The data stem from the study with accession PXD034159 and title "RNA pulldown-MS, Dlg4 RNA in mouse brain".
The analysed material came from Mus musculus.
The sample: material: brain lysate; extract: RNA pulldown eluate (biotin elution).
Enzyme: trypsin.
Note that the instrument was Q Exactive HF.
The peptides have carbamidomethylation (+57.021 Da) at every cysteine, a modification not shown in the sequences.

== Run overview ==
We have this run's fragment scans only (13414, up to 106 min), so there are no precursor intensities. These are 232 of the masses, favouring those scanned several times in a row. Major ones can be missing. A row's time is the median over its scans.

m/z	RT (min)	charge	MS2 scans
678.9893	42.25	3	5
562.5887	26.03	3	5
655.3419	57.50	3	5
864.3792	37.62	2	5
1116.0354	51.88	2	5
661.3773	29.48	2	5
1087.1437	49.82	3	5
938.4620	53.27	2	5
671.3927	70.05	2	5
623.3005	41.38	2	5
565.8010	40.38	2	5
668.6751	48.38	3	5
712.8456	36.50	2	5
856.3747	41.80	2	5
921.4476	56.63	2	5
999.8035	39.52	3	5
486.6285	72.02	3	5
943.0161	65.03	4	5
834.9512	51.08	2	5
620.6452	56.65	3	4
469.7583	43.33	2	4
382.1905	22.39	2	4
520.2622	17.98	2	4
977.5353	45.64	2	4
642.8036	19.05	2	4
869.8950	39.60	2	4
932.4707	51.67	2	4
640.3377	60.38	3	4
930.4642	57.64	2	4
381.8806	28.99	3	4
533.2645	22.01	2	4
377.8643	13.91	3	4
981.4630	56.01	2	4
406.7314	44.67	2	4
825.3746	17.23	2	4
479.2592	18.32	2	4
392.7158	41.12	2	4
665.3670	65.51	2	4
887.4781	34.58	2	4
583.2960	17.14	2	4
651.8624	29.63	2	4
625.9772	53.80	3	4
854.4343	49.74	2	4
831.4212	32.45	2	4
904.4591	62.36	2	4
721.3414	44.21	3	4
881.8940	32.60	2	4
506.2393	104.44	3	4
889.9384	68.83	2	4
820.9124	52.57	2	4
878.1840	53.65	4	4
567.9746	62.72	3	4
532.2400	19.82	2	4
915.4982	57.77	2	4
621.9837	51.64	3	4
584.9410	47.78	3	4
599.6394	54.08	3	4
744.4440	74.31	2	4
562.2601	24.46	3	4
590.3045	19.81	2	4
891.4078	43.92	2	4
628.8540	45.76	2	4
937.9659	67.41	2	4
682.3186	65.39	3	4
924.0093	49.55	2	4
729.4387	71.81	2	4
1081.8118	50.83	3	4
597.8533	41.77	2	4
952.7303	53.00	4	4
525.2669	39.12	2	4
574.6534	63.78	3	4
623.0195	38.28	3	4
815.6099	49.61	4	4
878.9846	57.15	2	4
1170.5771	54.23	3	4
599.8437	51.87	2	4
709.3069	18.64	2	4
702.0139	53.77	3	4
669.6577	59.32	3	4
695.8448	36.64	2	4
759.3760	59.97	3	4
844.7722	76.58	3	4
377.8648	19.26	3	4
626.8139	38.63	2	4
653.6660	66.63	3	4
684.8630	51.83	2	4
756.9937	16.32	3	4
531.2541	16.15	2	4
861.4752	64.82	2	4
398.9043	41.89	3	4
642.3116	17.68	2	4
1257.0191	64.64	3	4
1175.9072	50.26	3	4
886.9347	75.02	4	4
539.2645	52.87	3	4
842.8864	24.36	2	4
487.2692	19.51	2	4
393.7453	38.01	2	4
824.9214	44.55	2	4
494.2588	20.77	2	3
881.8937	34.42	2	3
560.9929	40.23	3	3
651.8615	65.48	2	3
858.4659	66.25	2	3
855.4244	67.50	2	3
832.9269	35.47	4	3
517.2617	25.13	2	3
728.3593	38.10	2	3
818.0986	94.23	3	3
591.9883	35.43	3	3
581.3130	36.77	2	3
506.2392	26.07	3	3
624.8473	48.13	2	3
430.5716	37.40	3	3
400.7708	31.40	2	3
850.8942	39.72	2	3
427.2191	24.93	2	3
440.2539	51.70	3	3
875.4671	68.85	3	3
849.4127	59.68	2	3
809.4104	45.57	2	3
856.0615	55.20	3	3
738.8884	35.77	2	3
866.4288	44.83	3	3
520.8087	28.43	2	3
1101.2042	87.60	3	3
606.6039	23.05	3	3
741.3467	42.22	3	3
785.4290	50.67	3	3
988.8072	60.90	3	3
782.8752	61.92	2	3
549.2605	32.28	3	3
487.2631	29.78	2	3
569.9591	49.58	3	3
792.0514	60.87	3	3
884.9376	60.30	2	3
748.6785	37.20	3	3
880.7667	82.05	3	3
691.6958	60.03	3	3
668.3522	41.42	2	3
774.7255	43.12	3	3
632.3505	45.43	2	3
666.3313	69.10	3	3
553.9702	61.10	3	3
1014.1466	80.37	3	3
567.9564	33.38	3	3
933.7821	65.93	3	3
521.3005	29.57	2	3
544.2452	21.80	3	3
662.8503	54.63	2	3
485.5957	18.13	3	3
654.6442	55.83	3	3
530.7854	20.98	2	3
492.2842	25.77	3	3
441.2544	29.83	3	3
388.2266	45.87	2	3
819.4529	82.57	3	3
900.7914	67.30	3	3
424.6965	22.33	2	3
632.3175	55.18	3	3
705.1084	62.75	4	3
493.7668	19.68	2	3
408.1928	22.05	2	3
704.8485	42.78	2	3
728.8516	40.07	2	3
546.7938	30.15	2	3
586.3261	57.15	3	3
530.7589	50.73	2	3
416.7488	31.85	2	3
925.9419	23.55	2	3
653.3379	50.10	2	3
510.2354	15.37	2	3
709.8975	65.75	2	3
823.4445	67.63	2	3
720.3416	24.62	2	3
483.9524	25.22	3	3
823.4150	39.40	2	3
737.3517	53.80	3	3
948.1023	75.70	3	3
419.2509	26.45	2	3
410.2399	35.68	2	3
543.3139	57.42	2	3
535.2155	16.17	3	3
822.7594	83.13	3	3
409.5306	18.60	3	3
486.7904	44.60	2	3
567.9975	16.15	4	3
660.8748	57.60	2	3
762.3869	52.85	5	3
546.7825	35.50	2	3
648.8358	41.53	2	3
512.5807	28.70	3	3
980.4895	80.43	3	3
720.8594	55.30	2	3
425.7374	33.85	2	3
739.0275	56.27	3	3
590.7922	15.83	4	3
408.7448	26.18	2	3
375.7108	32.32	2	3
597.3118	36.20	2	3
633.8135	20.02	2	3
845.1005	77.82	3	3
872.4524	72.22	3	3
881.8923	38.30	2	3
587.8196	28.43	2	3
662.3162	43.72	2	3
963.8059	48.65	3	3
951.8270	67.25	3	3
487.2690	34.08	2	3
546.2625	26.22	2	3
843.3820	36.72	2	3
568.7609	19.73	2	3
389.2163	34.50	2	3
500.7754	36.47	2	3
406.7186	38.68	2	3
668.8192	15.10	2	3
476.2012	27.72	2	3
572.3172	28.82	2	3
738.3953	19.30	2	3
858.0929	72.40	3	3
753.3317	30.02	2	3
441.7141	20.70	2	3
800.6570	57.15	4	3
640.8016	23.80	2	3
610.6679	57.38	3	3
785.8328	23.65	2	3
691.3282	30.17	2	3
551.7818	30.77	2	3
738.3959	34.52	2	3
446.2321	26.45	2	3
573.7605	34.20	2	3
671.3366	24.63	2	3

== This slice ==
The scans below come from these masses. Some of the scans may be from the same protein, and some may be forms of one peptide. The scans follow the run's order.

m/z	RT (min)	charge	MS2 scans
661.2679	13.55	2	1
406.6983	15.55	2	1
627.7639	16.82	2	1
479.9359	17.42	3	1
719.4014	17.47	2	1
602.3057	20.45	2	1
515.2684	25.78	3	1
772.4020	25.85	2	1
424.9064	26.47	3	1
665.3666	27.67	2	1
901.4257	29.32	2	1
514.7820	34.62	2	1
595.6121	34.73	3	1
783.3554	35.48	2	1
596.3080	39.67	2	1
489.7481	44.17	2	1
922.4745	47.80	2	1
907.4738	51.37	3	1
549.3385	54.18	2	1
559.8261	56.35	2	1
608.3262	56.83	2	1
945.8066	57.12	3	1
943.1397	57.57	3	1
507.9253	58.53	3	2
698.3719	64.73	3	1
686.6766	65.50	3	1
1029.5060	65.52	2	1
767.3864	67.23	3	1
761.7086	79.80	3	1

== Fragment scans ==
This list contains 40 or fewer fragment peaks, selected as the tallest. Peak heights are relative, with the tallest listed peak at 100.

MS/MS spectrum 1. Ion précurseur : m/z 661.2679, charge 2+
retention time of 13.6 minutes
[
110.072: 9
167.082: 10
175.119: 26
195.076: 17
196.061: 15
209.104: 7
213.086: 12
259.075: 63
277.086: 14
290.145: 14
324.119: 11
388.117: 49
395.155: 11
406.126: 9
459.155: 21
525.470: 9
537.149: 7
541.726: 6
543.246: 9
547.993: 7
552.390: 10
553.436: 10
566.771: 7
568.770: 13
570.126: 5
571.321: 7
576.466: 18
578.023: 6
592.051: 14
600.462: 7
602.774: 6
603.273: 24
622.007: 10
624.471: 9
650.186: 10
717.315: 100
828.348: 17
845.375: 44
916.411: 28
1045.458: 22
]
Sequence: EM(+15.99)EAQGGPSEDR 0.99
From: pre-mRNA 3' end processing protein WDR33 (Wdr33, Q8K4P0)
Peak assignments:
175.119: y1
213.086: b2-CH4SO
259.075: b2-H2O
277.086: b2
290.145: y2
388.117: b3-H2O
406.126: b3
459.155: b4-H2O
603.273: y5
717.315: y7
828.348: y8-NH3
845.375: y8
916.411: y9
1045.458: y10

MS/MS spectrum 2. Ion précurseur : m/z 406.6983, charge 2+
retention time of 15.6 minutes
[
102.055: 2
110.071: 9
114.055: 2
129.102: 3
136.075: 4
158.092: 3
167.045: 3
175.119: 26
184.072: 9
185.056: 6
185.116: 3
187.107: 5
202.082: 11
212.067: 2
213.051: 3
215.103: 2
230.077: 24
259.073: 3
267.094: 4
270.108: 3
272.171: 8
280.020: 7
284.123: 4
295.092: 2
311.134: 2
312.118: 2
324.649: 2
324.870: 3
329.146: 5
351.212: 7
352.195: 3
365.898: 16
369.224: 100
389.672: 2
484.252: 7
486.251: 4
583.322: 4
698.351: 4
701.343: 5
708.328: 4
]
Sequence: NDVDPPR 0.99
From: Serine/threonine-protein kinase BRSK1 (Brsk1, Q5RJI5)
Peak assignments:
158.092: y1-NH3
175.119: y1
187.107: int DV-CO
202.082: a2
212.067: b2-H2O
213.051: b2-NH3
215.103: int DV
230.077: b2
272.171: y2
311.134: b3-H2O
312.118: b3-NH3
329.146: b3
351.212: y3-H2O
352.195: y3-NH3
369.224: y3
484.252: y4
583.322: y5
698.351: y6

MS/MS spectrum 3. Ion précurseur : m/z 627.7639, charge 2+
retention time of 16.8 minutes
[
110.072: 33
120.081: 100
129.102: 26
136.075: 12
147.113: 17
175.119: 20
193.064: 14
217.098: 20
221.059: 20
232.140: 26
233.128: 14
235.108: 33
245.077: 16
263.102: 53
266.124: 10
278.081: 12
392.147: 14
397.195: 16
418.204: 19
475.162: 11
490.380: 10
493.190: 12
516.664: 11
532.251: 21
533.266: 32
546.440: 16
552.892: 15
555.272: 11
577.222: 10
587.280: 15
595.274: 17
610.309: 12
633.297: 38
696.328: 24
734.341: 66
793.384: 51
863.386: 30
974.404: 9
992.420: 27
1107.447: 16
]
Sequence: FDEETTNGEGR 0.99
From: Tropomodulin-2 (Tmod2, Q9JKK7)
Peak assignments:
120.081: imm. F
175.119: y1
232.140: y2
235.108: a2
245.077: int DE
263.102: b2
392.147: b3
418.204: y4
532.251: y5
633.297: y6
734.341: y7
863.386: y8
992.420: y9
1107.447: y10

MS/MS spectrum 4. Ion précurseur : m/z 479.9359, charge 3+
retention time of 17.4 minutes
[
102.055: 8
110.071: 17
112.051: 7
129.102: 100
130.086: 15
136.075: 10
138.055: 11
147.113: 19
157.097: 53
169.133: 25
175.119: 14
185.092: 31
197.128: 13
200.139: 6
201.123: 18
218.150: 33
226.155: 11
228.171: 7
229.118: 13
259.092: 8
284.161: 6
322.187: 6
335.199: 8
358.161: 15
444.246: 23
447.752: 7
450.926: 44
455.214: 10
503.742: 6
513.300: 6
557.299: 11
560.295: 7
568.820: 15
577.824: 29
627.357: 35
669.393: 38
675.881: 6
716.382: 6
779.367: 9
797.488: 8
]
Sequence: SPVEEVKPKPEAK 0.99
From: Neurofilament medium polypeptide (Nefm, P08553)
Peak assignments:
102.055: imm. E
129.102: y1-H2O
130.086: y1-NH3
147.113: y1
157.097: a2
169.133: int PV-CO
185.092: b2
197.128: int PV
200.139: y2-H2O
201.123: y2-NH3
218.150: y2
226.155: int KP
228.171: int VK
229.118: int VE
259.092: int EE
284.161: b3
335.199: y6++
358.161: int VEE
444.246: y4
450.926: y12+++
455.214: int PVEE
513.300: y9++
568.820: y10-H2O++
577.824: y10++
627.357: y11++
669.393: y6
675.881: y12++
797.488: y7

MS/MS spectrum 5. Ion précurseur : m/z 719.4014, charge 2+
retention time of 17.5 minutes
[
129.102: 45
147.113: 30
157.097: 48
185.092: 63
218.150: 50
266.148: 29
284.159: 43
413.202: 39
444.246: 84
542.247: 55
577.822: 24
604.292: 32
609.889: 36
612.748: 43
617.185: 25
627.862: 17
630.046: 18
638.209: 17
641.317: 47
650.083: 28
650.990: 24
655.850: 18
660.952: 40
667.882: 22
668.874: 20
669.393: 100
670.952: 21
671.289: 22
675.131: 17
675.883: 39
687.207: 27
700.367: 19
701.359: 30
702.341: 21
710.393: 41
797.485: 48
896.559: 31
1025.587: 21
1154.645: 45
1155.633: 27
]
Same neutral mass as scan 4, at another charge and at about the same time. Shared peaks include scan 4's b3, y1, y2, y4, y6, y7, y10++ and y12++.
Sequence: SPVEEVKPKPEAK 0.99
From: Neurofilament medium polypeptide (Nefm, P08553)
Peak assignments:
129.102: y1-H2O
147.113: y1
157.097: a2
185.092: b2
218.150: y2
266.148: b3-H2O
284.159: b3
413.202: b4
444.246: y4
542.247: b5
577.822: y10++
641.317: b6
669.393: y6
675.883: y12++
710.393: prec-H2O++
797.485: y7
896.559: y8
1025.587: y9
1154.645: y10

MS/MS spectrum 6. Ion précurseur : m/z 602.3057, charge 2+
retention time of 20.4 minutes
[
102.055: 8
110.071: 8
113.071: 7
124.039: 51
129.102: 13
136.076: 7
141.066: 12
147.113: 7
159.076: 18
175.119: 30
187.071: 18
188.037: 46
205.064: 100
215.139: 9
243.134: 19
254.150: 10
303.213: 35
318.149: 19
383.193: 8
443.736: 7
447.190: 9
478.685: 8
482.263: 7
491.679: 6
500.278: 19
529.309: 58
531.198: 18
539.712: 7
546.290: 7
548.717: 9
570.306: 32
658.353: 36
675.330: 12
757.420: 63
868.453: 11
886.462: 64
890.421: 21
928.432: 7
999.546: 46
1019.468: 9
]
Sequence: GM(+15.99)IEVEPEKR 0.99
From: Serine/threonine-protein kinase BRSK1 (Brsk1, Q5RJI5)
Peak assignments:
102.055: imm. E
141.066: b2-CH4SO
175.119: y1
205.064: b2
215.139: int IE-CO
243.134: int IE
254.150: b3-CH4SO
303.213: y2
318.149: b3
383.193: b4-CH4SO
443.736: y7++
447.190: b4
482.263: b5-CH4SO
500.278: y8++
529.309: y4
570.306: prec-CH4SO++
658.353: y5
757.420: y6
868.453: y7-H2O
886.462: y7
999.546: y8

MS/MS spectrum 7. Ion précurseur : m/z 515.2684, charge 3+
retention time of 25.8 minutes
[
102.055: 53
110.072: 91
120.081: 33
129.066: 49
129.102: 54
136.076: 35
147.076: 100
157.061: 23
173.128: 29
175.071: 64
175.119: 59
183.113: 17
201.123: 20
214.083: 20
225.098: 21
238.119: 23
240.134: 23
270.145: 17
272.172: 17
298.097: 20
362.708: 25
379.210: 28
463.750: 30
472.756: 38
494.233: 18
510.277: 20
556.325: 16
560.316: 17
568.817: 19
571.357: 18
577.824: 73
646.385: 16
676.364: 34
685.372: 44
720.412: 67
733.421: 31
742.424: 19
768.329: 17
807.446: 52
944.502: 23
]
Sequence: SSGGTPLHSPLHTPR 0.99
From: Serine/threonine-protein kinase BRSK1 (Brsk1, Q5RJI5)
Peak assignments:
110.072: imm. H
147.076: a2
157.061: b2-H2O
175.071: b2
175.119: y1
214.083: b3-H2O
225.098: int HS
272.172: y2
463.750: y8-H2O++
472.756: y8++
510.277: y4
568.817: y10-H2O++
577.824: y10++
676.364: y13-H2O++
685.372: y13++
720.412: y6
807.446: y7
944.502: y8

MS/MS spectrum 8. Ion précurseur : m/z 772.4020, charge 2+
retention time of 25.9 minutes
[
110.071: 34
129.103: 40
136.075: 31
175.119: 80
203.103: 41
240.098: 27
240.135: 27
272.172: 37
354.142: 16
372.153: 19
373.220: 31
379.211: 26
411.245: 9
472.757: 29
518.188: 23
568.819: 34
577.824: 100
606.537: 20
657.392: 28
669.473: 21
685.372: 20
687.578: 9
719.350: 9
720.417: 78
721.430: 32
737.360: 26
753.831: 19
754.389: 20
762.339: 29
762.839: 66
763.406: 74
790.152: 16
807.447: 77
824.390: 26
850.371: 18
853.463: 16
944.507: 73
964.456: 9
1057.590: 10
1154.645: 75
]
Same neutral mass as scan 7, in a different charge state and at about the same time. Shared peaks include scan 7's y1, y2, y6, y7, y8, y8++, y10++ and y13++.
Sequence: SSGGTPLHSPLHTPR 0.99
From: Serine/threonine-protein kinase BRSK1 (Brsk1, Q5RJI5)
Peak assignments:
110.071: imm. H
175.119: y1
272.172: y2
372.153: b5-H2O
373.220: y3
472.757: y8++
568.819: y10-H2O++
577.824: y10++
685.372: y13++
719.350: b8-H2O
720.417: y6
737.360: b8
807.447: y7
824.390: b9
944.507: y8
1057.590: y9
1154.645: y10

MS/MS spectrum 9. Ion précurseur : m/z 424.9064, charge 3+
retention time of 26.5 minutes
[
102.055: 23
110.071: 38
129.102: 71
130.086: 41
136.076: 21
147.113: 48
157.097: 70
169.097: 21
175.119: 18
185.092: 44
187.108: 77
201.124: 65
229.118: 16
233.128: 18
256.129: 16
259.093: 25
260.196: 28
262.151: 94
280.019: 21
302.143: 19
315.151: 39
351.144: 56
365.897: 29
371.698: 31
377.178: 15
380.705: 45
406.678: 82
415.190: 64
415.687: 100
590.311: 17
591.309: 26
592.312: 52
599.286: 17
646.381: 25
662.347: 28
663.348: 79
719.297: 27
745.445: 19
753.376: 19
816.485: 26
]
Sequence: VEEVAVKEEIK 0.99
From: Neurofilament medium polypeptide (Nefm, P08553)
Peak assignments:
102.055: imm. E
129.102: y1-H2O
130.086: y1-NH3
147.113: y1
201.124: a2
229.118: b2
260.196: y2
646.381: y5
745.445: y6
816.485: y7

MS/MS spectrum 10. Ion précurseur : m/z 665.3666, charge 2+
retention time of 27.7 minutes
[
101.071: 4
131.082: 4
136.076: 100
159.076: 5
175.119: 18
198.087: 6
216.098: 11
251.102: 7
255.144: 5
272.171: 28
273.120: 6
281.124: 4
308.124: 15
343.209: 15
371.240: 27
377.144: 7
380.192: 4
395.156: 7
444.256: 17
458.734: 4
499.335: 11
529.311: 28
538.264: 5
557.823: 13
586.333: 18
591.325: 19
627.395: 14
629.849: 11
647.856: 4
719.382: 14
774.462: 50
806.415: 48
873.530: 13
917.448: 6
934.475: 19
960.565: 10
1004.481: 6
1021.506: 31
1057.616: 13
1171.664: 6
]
Sequence: ASGGPSVFQKPVR 0.98
From: Serine/threonine-protein kinase BRSK1 (Brsk1, Q5RJI5)
Peak assignments:
101.071: imm. Q
131.082: a2
159.076: b2
175.119: y1
198.087: b3-H2O
216.098: b3
273.120: b4
371.240: y3
499.335: y4
529.311: y9++
538.264: b7-H2O
557.823: y10++
586.333: y11++
627.395: y5
629.849: y12++
774.462: y6
873.530: y7
960.565: y8
1057.616: y9
1171.664: y11

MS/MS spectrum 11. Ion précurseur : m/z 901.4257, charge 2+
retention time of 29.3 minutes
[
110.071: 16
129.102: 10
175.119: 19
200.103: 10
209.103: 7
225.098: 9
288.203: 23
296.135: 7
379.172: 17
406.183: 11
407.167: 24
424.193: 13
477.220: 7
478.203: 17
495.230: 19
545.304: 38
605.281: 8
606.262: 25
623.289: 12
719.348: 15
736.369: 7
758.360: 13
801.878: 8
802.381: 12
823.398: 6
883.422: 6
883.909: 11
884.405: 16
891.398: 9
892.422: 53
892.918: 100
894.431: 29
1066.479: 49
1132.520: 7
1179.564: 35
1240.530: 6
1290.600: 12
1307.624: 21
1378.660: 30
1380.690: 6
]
Sequence: QASHAQLGDAYDQEIR 0.99
From: Neurofilament medium polypeptide (Nefm, P08553)
Peak assignments:
110.071: imm. H
175.119: y1
200.103: b2
209.103: int HA
225.098: int SH
288.203: y2
296.135: int ASH
406.183: b4-H2O
407.167: b4-NH3
424.193: b4
477.220: b5-H2O
478.203: b5-NH3
495.230: b5
545.304: y4
605.281: b6-H2O
606.262: b6-NH3
623.289: b6
719.348: b7-NH3
736.369: b7
758.360: y13++
801.878: y14++
802.381: y14++ iso1
823.398: y6
891.398: b9-NH3
892.422: prec-H2O++
892.918: prec-NH3++
894.431: y7
1066.479: y9
1179.564: y10
1240.530: b12-NH3
1290.600: y11-NH3
1307.624: y11
1378.660: y12

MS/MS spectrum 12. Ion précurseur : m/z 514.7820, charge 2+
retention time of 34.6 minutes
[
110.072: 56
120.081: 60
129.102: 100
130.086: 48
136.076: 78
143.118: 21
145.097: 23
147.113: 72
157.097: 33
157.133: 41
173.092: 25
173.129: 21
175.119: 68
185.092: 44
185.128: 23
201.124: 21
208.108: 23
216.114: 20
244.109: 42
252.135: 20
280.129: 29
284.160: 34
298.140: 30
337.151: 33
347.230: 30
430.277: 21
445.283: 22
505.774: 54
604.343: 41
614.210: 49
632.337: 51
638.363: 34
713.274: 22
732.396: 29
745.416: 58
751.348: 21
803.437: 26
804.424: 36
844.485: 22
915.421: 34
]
Sequence: QPAGAWASIK 0.99
From: A-kinase anchor protein 5 (Akap5, D3YVF0)
Peak assignments:
129.102: y1-H2O
130.086: y1-NH3
147.113: y1
208.108: b2-H2O
280.129: b3-NH3
337.151: b4-NH3
347.230: y3
505.774: prec-H2O++
604.343: y5
732.396: y7
751.348: b8-H2O
803.437: y8

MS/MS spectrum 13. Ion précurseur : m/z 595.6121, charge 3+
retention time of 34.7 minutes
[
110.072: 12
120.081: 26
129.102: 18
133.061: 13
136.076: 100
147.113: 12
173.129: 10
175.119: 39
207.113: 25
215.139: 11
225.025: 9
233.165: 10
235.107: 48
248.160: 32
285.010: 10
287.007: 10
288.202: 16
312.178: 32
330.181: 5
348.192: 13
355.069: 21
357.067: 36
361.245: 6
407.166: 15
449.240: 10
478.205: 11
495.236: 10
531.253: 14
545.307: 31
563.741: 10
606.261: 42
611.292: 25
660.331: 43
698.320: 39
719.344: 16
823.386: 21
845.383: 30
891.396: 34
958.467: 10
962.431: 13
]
Against scan 11, this peptide measures about 17.02 Da lighter. Shared peaks include scan 11's y1, y2, y4 and y6. Shifted by that mass: scan 11's b4 to 407.166, b5 to 478.205, b6 to 606.261, b7 to 719.344.
Sequence: (-17.03)-QASHAQLGDAYDQEIR 0.99
From: Neurofilament medium polypeptide (Nefm, P08553)
Peak assignments:
110.072: imm. H
136.076: imm. Y
175.119: y1
207.113: int AY-CO
235.107: int AY
288.202: y2
407.166: b4
478.205: b5
545.307: y4
606.261: b6
660.331: y5
719.344: b7
823.386: y6
891.396: b9
962.431: b10

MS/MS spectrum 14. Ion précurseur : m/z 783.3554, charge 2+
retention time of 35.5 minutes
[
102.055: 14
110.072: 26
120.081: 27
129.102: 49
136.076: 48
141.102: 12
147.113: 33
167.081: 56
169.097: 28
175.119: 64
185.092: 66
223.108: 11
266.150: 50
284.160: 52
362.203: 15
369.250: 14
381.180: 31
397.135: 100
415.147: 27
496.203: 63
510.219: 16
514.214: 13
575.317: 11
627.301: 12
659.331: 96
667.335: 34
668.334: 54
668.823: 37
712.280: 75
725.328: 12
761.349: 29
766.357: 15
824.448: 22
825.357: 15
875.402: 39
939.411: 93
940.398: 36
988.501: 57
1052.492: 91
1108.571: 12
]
Sequence: DDPSVINISDEM(+15.99)SK 0.99
From: Sodium-driven chloride bicarbonate exchanger (Slc4a10, Q5DTL9)
Peak assignments:
102.055: imm. E
129.102: y1-H2O
147.113: y1
167.081: int PS-H2O
185.092: int PS
266.150: int PSV-H2O
284.160: int PSV
381.180: y3
397.135: b4-H2O
415.147: b4
496.203: b5-H2O
510.219: y4
514.214: b5
627.301: b6
668.334: y12++
712.280: y6
825.357: y7
939.411: y8
988.501: y9-CH4SO
1052.492: y9

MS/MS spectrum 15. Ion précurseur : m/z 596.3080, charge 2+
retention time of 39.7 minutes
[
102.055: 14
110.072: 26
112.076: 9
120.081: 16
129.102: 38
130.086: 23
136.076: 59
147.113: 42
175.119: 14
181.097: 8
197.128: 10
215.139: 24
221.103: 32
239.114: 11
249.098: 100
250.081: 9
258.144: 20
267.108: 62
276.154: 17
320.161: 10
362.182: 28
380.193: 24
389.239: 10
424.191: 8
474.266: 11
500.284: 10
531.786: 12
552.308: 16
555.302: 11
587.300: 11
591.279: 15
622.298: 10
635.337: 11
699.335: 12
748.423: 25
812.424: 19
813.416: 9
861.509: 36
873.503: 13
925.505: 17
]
Sequence: EHLLM(+15.99)YLEK 0.99
From: Tropomodulin-2 (Tmod2, Q9JKK7)
Peak assignments:
102.055: a1
110.072: imm. H
129.102: y1-H2O
130.086: y1-NH3
136.076: imm. Y
147.113: y1
239.114: a2
249.098: b2-H2O
258.144: y2-H2O
267.108: b2
276.154: y2
362.182: b3-H2O
380.193: b3
389.239: y3
424.191: int LM(+15.99)Y
531.786: y8++
587.300: prec-H2O++
622.298: b5-H2O
635.337: y5-CH4SO
699.335: y5
748.423: y6-CH4SO
812.424: y6
861.509: y7-CH4SO
925.505: y7

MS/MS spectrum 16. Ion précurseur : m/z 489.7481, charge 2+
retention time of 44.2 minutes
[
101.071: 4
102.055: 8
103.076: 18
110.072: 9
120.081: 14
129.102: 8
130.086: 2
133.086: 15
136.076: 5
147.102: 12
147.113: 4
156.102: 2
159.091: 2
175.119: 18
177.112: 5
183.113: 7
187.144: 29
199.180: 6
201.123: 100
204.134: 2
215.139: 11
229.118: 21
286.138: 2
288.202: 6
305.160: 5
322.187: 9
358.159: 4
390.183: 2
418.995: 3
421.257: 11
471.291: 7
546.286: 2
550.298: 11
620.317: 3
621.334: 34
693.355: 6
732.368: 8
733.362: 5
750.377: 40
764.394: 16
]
Sequence: DLEAEVFR 0.99
From: Neurabin-1 (Ppp1r9a, H3BJD6)
Peak assignments:
102.055: imm. E
120.081: imm. F
175.119: y1
201.123: a2
229.118: b2
305.160: y2-NH3
322.187: y2
358.159: b3
421.257: y3
550.298: y4
621.334: y5
732.368: y6-H2O
750.377: y6

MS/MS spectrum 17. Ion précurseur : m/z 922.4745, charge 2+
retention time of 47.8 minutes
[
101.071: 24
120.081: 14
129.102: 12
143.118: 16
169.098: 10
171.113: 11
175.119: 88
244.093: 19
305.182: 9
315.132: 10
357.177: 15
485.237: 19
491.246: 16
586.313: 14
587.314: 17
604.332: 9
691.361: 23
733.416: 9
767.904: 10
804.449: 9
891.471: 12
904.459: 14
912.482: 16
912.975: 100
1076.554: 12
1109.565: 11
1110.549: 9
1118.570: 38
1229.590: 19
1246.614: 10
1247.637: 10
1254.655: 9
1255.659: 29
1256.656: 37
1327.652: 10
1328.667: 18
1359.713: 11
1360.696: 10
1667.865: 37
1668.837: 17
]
Sequence: GLQDALQGQELSLGEASK 0.99
From: Spectrin beta chain, erythrocytic (Sptb, P15508)
Peak assignments:
101.071: imm. Q
129.102: y1-H2O
143.118: a2
171.113: b2
305.182: y3
315.132: int QDA
357.177: int LQD
485.237: b5
491.246: y5
586.313: y6-H2O
604.332: y6
691.361: y7
804.449: y8
1118.570: y11
1229.590: y12-NH3
1246.614: y12
1359.713: y13

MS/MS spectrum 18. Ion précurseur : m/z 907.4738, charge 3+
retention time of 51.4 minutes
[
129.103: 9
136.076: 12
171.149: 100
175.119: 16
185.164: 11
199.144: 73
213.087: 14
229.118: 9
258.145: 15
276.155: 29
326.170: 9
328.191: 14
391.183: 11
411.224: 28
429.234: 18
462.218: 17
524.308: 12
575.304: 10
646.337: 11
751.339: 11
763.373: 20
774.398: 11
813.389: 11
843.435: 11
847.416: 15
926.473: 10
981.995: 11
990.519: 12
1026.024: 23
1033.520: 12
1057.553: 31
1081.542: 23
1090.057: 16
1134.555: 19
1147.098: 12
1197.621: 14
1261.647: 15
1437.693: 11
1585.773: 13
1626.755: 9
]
Sequence: VVETIQAQLLSTHDQPSVQALADEK 0.99
From: Serine/threonine-protein kinase BRSK1 (Brsk1, Q5RJI5)
Peak assignments:
129.103: y1-H2O
171.149: a2
199.144: b2
229.118: int VE
258.145: y2-H2O
276.155: y2
328.191: b3
391.183: y3
411.224: b4-H2O
429.234: b4
462.218: y4
524.308: b5-H2O
575.304: y5
646.337: y6
774.398: y7
813.389: y15++
926.473: y17++
981.995: y18-NH3++
1026.024: y19++
1057.553: y10
1081.542: y20-NH3++
1090.057: y20++
1261.647: y23++
1437.693: y13

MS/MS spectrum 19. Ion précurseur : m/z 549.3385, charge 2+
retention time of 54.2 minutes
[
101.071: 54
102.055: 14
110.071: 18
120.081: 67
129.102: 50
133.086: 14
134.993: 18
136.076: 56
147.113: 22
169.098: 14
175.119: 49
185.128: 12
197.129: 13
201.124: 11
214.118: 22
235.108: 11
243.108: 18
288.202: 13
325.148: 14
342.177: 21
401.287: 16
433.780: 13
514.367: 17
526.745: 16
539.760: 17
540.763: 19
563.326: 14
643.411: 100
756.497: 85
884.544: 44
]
Sequence: VNQLELILR 0.99
From: Signal-induced proliferation-associated 1-like protein 2 (Sipa1l2, Q80TE4)
Peak assignments:
101.071: imm. Q
102.055: imm. E
175.119: y1
214.118: b2
243.108: int NQ
288.202: y2
325.148: b3-NH3
342.177: b3
401.287: y3
433.780: y7-H2O++
514.367: y4
643.411: y5
756.497: y6

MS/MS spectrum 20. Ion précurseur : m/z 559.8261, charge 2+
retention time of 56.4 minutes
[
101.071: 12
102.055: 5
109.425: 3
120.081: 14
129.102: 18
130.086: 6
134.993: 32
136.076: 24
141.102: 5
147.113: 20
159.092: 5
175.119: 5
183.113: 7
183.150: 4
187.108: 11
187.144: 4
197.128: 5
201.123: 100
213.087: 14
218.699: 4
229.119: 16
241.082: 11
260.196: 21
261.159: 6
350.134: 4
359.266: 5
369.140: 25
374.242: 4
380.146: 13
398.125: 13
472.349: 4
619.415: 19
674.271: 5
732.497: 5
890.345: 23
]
Sequence: EEQIFLVLK 0.99
From: Serine/threonine-protein kinase BRSK1 (Brsk1, Q5RJI5)
Peak assignments:
101.071: imm. Q
102.055: a1
120.081: imm. F
129.102: y1-H2O
130.086: y1-NH3
147.113: y1
241.082: b2-H2O
260.196: y2
359.266: y3
369.140: b3-H2O
374.242: int IFL
472.349: y4
619.415: y5
732.497: y6

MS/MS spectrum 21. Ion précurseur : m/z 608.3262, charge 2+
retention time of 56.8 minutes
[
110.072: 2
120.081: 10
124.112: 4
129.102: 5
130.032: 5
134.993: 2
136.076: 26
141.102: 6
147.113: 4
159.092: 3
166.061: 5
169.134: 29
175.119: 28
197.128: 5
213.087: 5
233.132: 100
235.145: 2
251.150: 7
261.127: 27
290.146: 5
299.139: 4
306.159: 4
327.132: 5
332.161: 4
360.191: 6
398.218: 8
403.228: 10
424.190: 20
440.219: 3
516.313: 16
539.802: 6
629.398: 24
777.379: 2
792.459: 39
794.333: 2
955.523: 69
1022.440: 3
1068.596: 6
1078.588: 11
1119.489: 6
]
Sequence: M(+15.99)IYYLLLDR 0.99
From: Serine/threonine-protein kinase BRSK1 (Brsk1, Q5RJI5)
Peak assignments:
136.076: imm. Y
175.119: y1
197.128: b2-CH4SO
233.132: a2
261.127: b2
290.146: y2
299.139: int YY-CO
327.132: int YY
360.191: b3-CH4SO
403.228: y3
424.190: b3
440.219: int IYY
516.313: y4
629.398: y5
792.459: y6
955.523: y7

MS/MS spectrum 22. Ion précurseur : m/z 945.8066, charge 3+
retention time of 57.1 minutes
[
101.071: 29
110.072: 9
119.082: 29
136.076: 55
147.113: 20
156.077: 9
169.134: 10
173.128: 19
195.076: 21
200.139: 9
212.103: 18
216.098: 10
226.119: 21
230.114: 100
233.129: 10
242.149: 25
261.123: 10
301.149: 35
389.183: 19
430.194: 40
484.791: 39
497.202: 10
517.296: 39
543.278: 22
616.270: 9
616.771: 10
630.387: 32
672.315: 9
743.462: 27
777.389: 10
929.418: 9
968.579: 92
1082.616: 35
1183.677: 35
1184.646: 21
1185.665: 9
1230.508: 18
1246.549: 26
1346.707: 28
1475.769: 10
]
Sequence: TQAEIEQEM(+15.99)ATLQYTNPQLLEQLK 0.99
From: pre-mRNA 3' end processing protein WDR33 (Wdr33, Q8K4P0)
Peak assignments:
101.071: imm. Q
136.076: imm. Y
147.113: y1
212.103: b2-H2O
216.098: int TN
226.119: int PQ
230.114: b2
242.149: int LQ
301.149: b3
430.194: b4
484.791: y8++
517.296: y4
543.278: b5
630.387: y5
672.315: b6
743.462: y6
929.418: b8
968.579: y8
1082.616: y9
1183.677: y10
1230.508: b11-H2O
1346.707: y11

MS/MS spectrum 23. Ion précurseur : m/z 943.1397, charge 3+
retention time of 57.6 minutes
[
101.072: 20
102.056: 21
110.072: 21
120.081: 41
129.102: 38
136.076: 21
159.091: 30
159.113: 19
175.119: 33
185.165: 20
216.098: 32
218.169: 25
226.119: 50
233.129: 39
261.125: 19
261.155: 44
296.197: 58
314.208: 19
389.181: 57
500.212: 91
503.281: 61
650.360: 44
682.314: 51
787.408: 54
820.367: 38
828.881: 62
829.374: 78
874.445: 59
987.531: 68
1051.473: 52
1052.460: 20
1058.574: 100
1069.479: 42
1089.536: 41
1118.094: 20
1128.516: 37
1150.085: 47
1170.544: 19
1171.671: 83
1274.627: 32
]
Sequence: SQESHISNSVTSGENVIAIELELENK 0.90
From: A-kinase anchor protein 5 (Akap5, D3YVF0)
Peak assignments:
101.072: imm. Q
102.056: imm. E
110.072: imm. H
129.102: y1-H2O
216.098: b2
261.155: y2
503.281: y4
682.314: b6
820.367: b16-NH3++
828.881: b16++
874.445: y7
987.531: y8
1051.473: b10-H2O
1052.460: b10-NH3
1058.574: y9
1069.479: b10
1089.536: b21-H2O++
1170.544: b11
1171.671: y10

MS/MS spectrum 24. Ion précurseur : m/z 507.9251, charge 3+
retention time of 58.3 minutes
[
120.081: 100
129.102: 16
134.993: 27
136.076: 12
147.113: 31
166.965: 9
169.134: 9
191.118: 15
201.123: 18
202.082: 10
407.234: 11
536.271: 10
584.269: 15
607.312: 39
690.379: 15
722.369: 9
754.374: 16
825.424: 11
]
Sequence: SNDPVALAFAEM(+15.99)LK 0.98
From: Tropomodulin-2 (Tmod2, Q9JKK7)
Peak assignments:
120.081: imm. F
129.102: y1-H2O
147.113: y1
202.082: b2
407.234: y3
536.271: y4
584.269: b6
607.312: y5
690.379: y6-CH4SO
754.374: y6
825.424: y7

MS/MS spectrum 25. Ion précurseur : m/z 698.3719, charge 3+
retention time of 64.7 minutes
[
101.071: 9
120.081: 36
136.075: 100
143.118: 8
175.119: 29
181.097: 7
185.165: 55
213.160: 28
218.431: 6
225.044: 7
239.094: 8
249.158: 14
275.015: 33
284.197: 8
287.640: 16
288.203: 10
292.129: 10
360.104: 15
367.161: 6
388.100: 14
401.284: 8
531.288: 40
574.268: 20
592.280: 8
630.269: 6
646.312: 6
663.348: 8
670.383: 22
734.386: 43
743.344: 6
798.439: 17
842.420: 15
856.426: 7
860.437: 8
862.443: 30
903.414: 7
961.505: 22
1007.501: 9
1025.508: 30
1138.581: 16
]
Sequence: VIAVDQSEILYQAM(+15.99)DIIR 0.99
From: Protein arginine N-methyltransferase 3 (Prmt3, Q922H1)
Peak assignments:
101.071: imm. Q
136.075: imm. Y
175.119: y1
185.165: a2
213.160: b2
284.197: b3
288.203: y2
292.129: int YQ
401.284: y3
663.348: y5
734.386: y6
842.420: b8
862.443: y7
961.505: y8-CH4SO
1007.501: y8-H2O
1025.508: y8
1138.581: y9

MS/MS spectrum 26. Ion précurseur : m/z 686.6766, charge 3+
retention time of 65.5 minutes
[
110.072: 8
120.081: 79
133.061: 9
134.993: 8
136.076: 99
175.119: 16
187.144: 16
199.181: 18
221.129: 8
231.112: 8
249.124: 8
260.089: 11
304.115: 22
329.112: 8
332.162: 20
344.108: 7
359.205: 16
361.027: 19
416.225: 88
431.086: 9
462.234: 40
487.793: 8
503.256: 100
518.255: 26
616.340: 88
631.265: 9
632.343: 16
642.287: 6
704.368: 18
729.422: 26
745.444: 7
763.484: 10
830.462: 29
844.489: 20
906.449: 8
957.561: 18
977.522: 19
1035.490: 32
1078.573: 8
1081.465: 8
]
Sequence: DGSSGGGIYSVTFTLISGPSR 0.99
From: Serine/threonine-protein kinase BRSK1 (Brsk1, Q5RJI5)
Peak assignments:
120.081: imm. F
136.076: imm. Y
175.119: y1
221.129: int TF-CO
231.112: int TF-H2O
249.124: int TF
260.089: b3
329.112: b4-H2O
359.205: y3
416.225: y4
503.256: y5
616.340: y6
631.265: b8
729.422: y7
830.462: y8
1078.573: y10
1081.465: b12

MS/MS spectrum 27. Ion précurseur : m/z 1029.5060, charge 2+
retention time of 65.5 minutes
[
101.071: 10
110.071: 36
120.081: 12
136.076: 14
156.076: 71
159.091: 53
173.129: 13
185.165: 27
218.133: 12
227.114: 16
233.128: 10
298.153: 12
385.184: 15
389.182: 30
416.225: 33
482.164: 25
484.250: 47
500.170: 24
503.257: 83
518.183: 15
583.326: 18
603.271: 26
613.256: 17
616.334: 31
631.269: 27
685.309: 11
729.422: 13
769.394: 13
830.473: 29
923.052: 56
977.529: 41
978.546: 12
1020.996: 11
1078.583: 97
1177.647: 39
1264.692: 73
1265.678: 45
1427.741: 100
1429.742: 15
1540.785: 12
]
Same neutral mass as scan 26, at another charge and at about the same time. The peaks in common include that scan's b8, y4, y5, y6, y7, y8 and y10.
Sequence: DGSSGGGIYSVTFTLISGPSR 0.99
From: Serine/threonine-protein kinase BRSK1 (Brsk1, Q5RJI5)
Peak assignments:
120.081: imm. F
136.076: imm. Y
416.225: y4
500.170: b7-H2O
503.257: y5
518.183: b7
603.271: a8
613.256: b8-H2O
616.334: y6
631.269: b8
729.422: y7
830.473: y8
977.529: y9
1020.996: prec-NH3++
1078.583: y10
1177.647: y11
1264.692: y12
1427.741: y13

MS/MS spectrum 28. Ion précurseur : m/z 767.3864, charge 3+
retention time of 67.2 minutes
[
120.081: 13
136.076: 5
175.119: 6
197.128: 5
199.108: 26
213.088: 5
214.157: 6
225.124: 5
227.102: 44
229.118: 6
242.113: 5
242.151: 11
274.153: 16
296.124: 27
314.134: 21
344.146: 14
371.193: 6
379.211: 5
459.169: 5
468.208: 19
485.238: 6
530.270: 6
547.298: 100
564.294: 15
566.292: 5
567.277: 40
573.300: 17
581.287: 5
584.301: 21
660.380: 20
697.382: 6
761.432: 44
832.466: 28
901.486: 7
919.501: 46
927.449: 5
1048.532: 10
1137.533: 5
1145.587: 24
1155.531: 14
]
Sequence: QLENVLDDLDPESATLPAGFR 0.99
From: Tropomodulin-2 (Tmod2, Q9JKK7)
Peak assignments:
120.081: imm. F
175.119: y1
199.108: int PE-CO
213.088: int DP
214.157: a2
225.124: b2-NH3
227.102: int PE
229.118: int LD
242.151: b2
274.153: y5++
296.124: int PES-H2O
314.134: int PES
344.146: int LDD
371.193: b3
379.211: y3
459.169: int DDLD
468.208: b4-NH3
485.238: b4
530.270: y5-NH3
547.298: y5
564.294: y11-H2O++
566.292: b5-H2O
567.277: b5-NH3
573.300: y11++
584.301: b5
660.380: y6
697.382: b6
761.432: y7
832.466: y8
901.486: y9-H2O
919.501: y9
927.449: b8
1048.532: y10
1137.533: b10-H2O
1145.587: y11
1155.531: b10

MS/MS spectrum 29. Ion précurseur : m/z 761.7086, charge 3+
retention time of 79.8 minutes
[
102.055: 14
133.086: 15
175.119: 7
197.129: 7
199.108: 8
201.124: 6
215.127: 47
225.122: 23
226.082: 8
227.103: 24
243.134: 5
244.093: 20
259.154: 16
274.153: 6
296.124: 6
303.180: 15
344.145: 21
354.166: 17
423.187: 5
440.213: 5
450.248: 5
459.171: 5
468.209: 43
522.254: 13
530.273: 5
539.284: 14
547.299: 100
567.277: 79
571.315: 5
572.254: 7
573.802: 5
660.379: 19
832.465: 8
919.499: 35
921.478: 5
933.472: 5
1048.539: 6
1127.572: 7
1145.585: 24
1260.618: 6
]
Relative to scan 28, this peptide measures about 17.03 Da lighter. Recurring here: that scan's y1, y5, y5++, y6, y8, y9, y10 and y11. Moved by the same mass: scan 28's b2 to 225.122, b3 to 354.166, b4 to 468.209, b5 to 567.277.
Sequence: (-17.03)-QLENVLDDLDPESATLPAGFR 0.99
From: Tropomodulin-2 (Tmod2, Q9JKK7)
Peak assignments:
102.055: imm. E
175.119: y1
197.129: a2
199.108: int PE-CO
225.122: b2
226.082: int EN-H2O
227.103: int PE
243.134: int LE
244.093: int EN
274.153: y5++
344.145: int LDD
354.166: b3
440.213: a4
450.248: y4
459.171: int DDLD
468.209: b4
530.273: y5-NH3
539.284: a5
547.299: y5
567.277: b5
660.379: y6
832.465: y8
919.499: y9
1048.539: y10
1127.572: y11-H2O
1145.585: y11
1260.618: y12

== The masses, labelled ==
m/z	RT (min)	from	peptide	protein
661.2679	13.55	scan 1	EM(+15.99)EAQGGPSEDR	Wdr33
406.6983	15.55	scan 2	NDVDPPR	Brsk1
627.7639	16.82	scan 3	FDEETTNGEGR	Tmod2
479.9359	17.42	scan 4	SPVEEVKPKPEAK	Nefm
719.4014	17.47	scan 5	SPVEEVKPKPEAK	Nefm
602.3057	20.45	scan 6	GM(+15.99)IEVEPEKR	Brsk1
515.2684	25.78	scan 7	SSGGTPLHSPLHTPR	Brsk1
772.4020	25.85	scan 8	SSGGTPLHSPLHTPR	Brsk1
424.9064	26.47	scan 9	VEEVAVKEEIK	Nefm
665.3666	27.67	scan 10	ASGGPSVFQKPVR	Brsk1
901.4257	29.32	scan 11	QASHAQLGDAYDQEIR	Nefm
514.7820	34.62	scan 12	QPAGAWASIK	Akap5
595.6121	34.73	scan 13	(-17.03)-QASHAQLGDAYDQEIR	Nefm
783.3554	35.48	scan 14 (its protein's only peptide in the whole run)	DDPSVINISDEM(+15.99)SK	Slc4a10 (rests on one peptide)
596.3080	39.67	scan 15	EHLLM(+15.99)YLEK	Tmod2
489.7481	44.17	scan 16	DLEAEVFR	Ppp1r9a
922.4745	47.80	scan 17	GLQDALQGQELSLGEASK	Sptb
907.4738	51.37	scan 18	VVETIQAQLLSTHDQPSVQALADEK	Brsk1
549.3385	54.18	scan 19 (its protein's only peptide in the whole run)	VNQLELILR	Sipa1l2 (rests on one peptide)
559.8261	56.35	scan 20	EEQIFLVLK	Brsk1
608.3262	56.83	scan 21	M(+15.99)IYYLLLDR	Brsk1
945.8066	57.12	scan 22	TQAEIEQEM(+15.99)ATLQYTNPQLLEQLK	Wdr33
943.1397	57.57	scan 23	SQESHISNSVTSGENVIAIELELENK	Akap5
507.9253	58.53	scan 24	SNDPVALAFAEM(+15.99)LK	Tmod2
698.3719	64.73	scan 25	VIAVDQSEILYQAM(+15.99)DIIR	Prmt3
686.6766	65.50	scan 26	DGSSGGGIYSVTFTLISGPSR	Brsk1
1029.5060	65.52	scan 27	DGSSGGGIYSVTFTLISGPSR	Brsk1
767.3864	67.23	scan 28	QLENVLDDLDPESATLPAGFR	Tmod2
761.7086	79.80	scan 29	(-17.03)-QLENVLDDLDPESATLPAGFR	Tmod2

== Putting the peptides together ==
- Scans 1 and 22: 2 peptides of pre-mRNA 3' end processing protein WDR33 (Wdr33, Q8K4P0). These scans cover residues 537-560 and 1240-1251 of its 1330 residues.
- Scans 2, 6, 7, 8, 10, 18, 20, 21, 26 and 27: 8 peptides of Serine/threonine-protein kinase BRSK1 (Brsk1, Q5RJI5). These scans cover residues 264-273, 349-357, 373-379, 511-525, 605-613, 650-662, 680-700 and 705-729 of its 778 residues.
- Scans 3, 15, 24, 28 and 29: 4 peptides of Tropomodulin-2 (Tmod2, Q9JKK7). These scans cover residues 31-51, 67-75, 149-159 and 238-251 of its 351 residues.
- Scans 4, 5, 9, 11 and 13: 3 peptides of Neurofilament medium polypeptide (Nefm, P08553). These scans cover residues 138-153, 586-596 and 610-622 of its 848 residues.
- Scans 12 and 23: 2 peptides of A-kinase anchor protein 5 (Akap5, D3YVF0). These scans cover residues 72-81 and 187-212 of its 745 residues.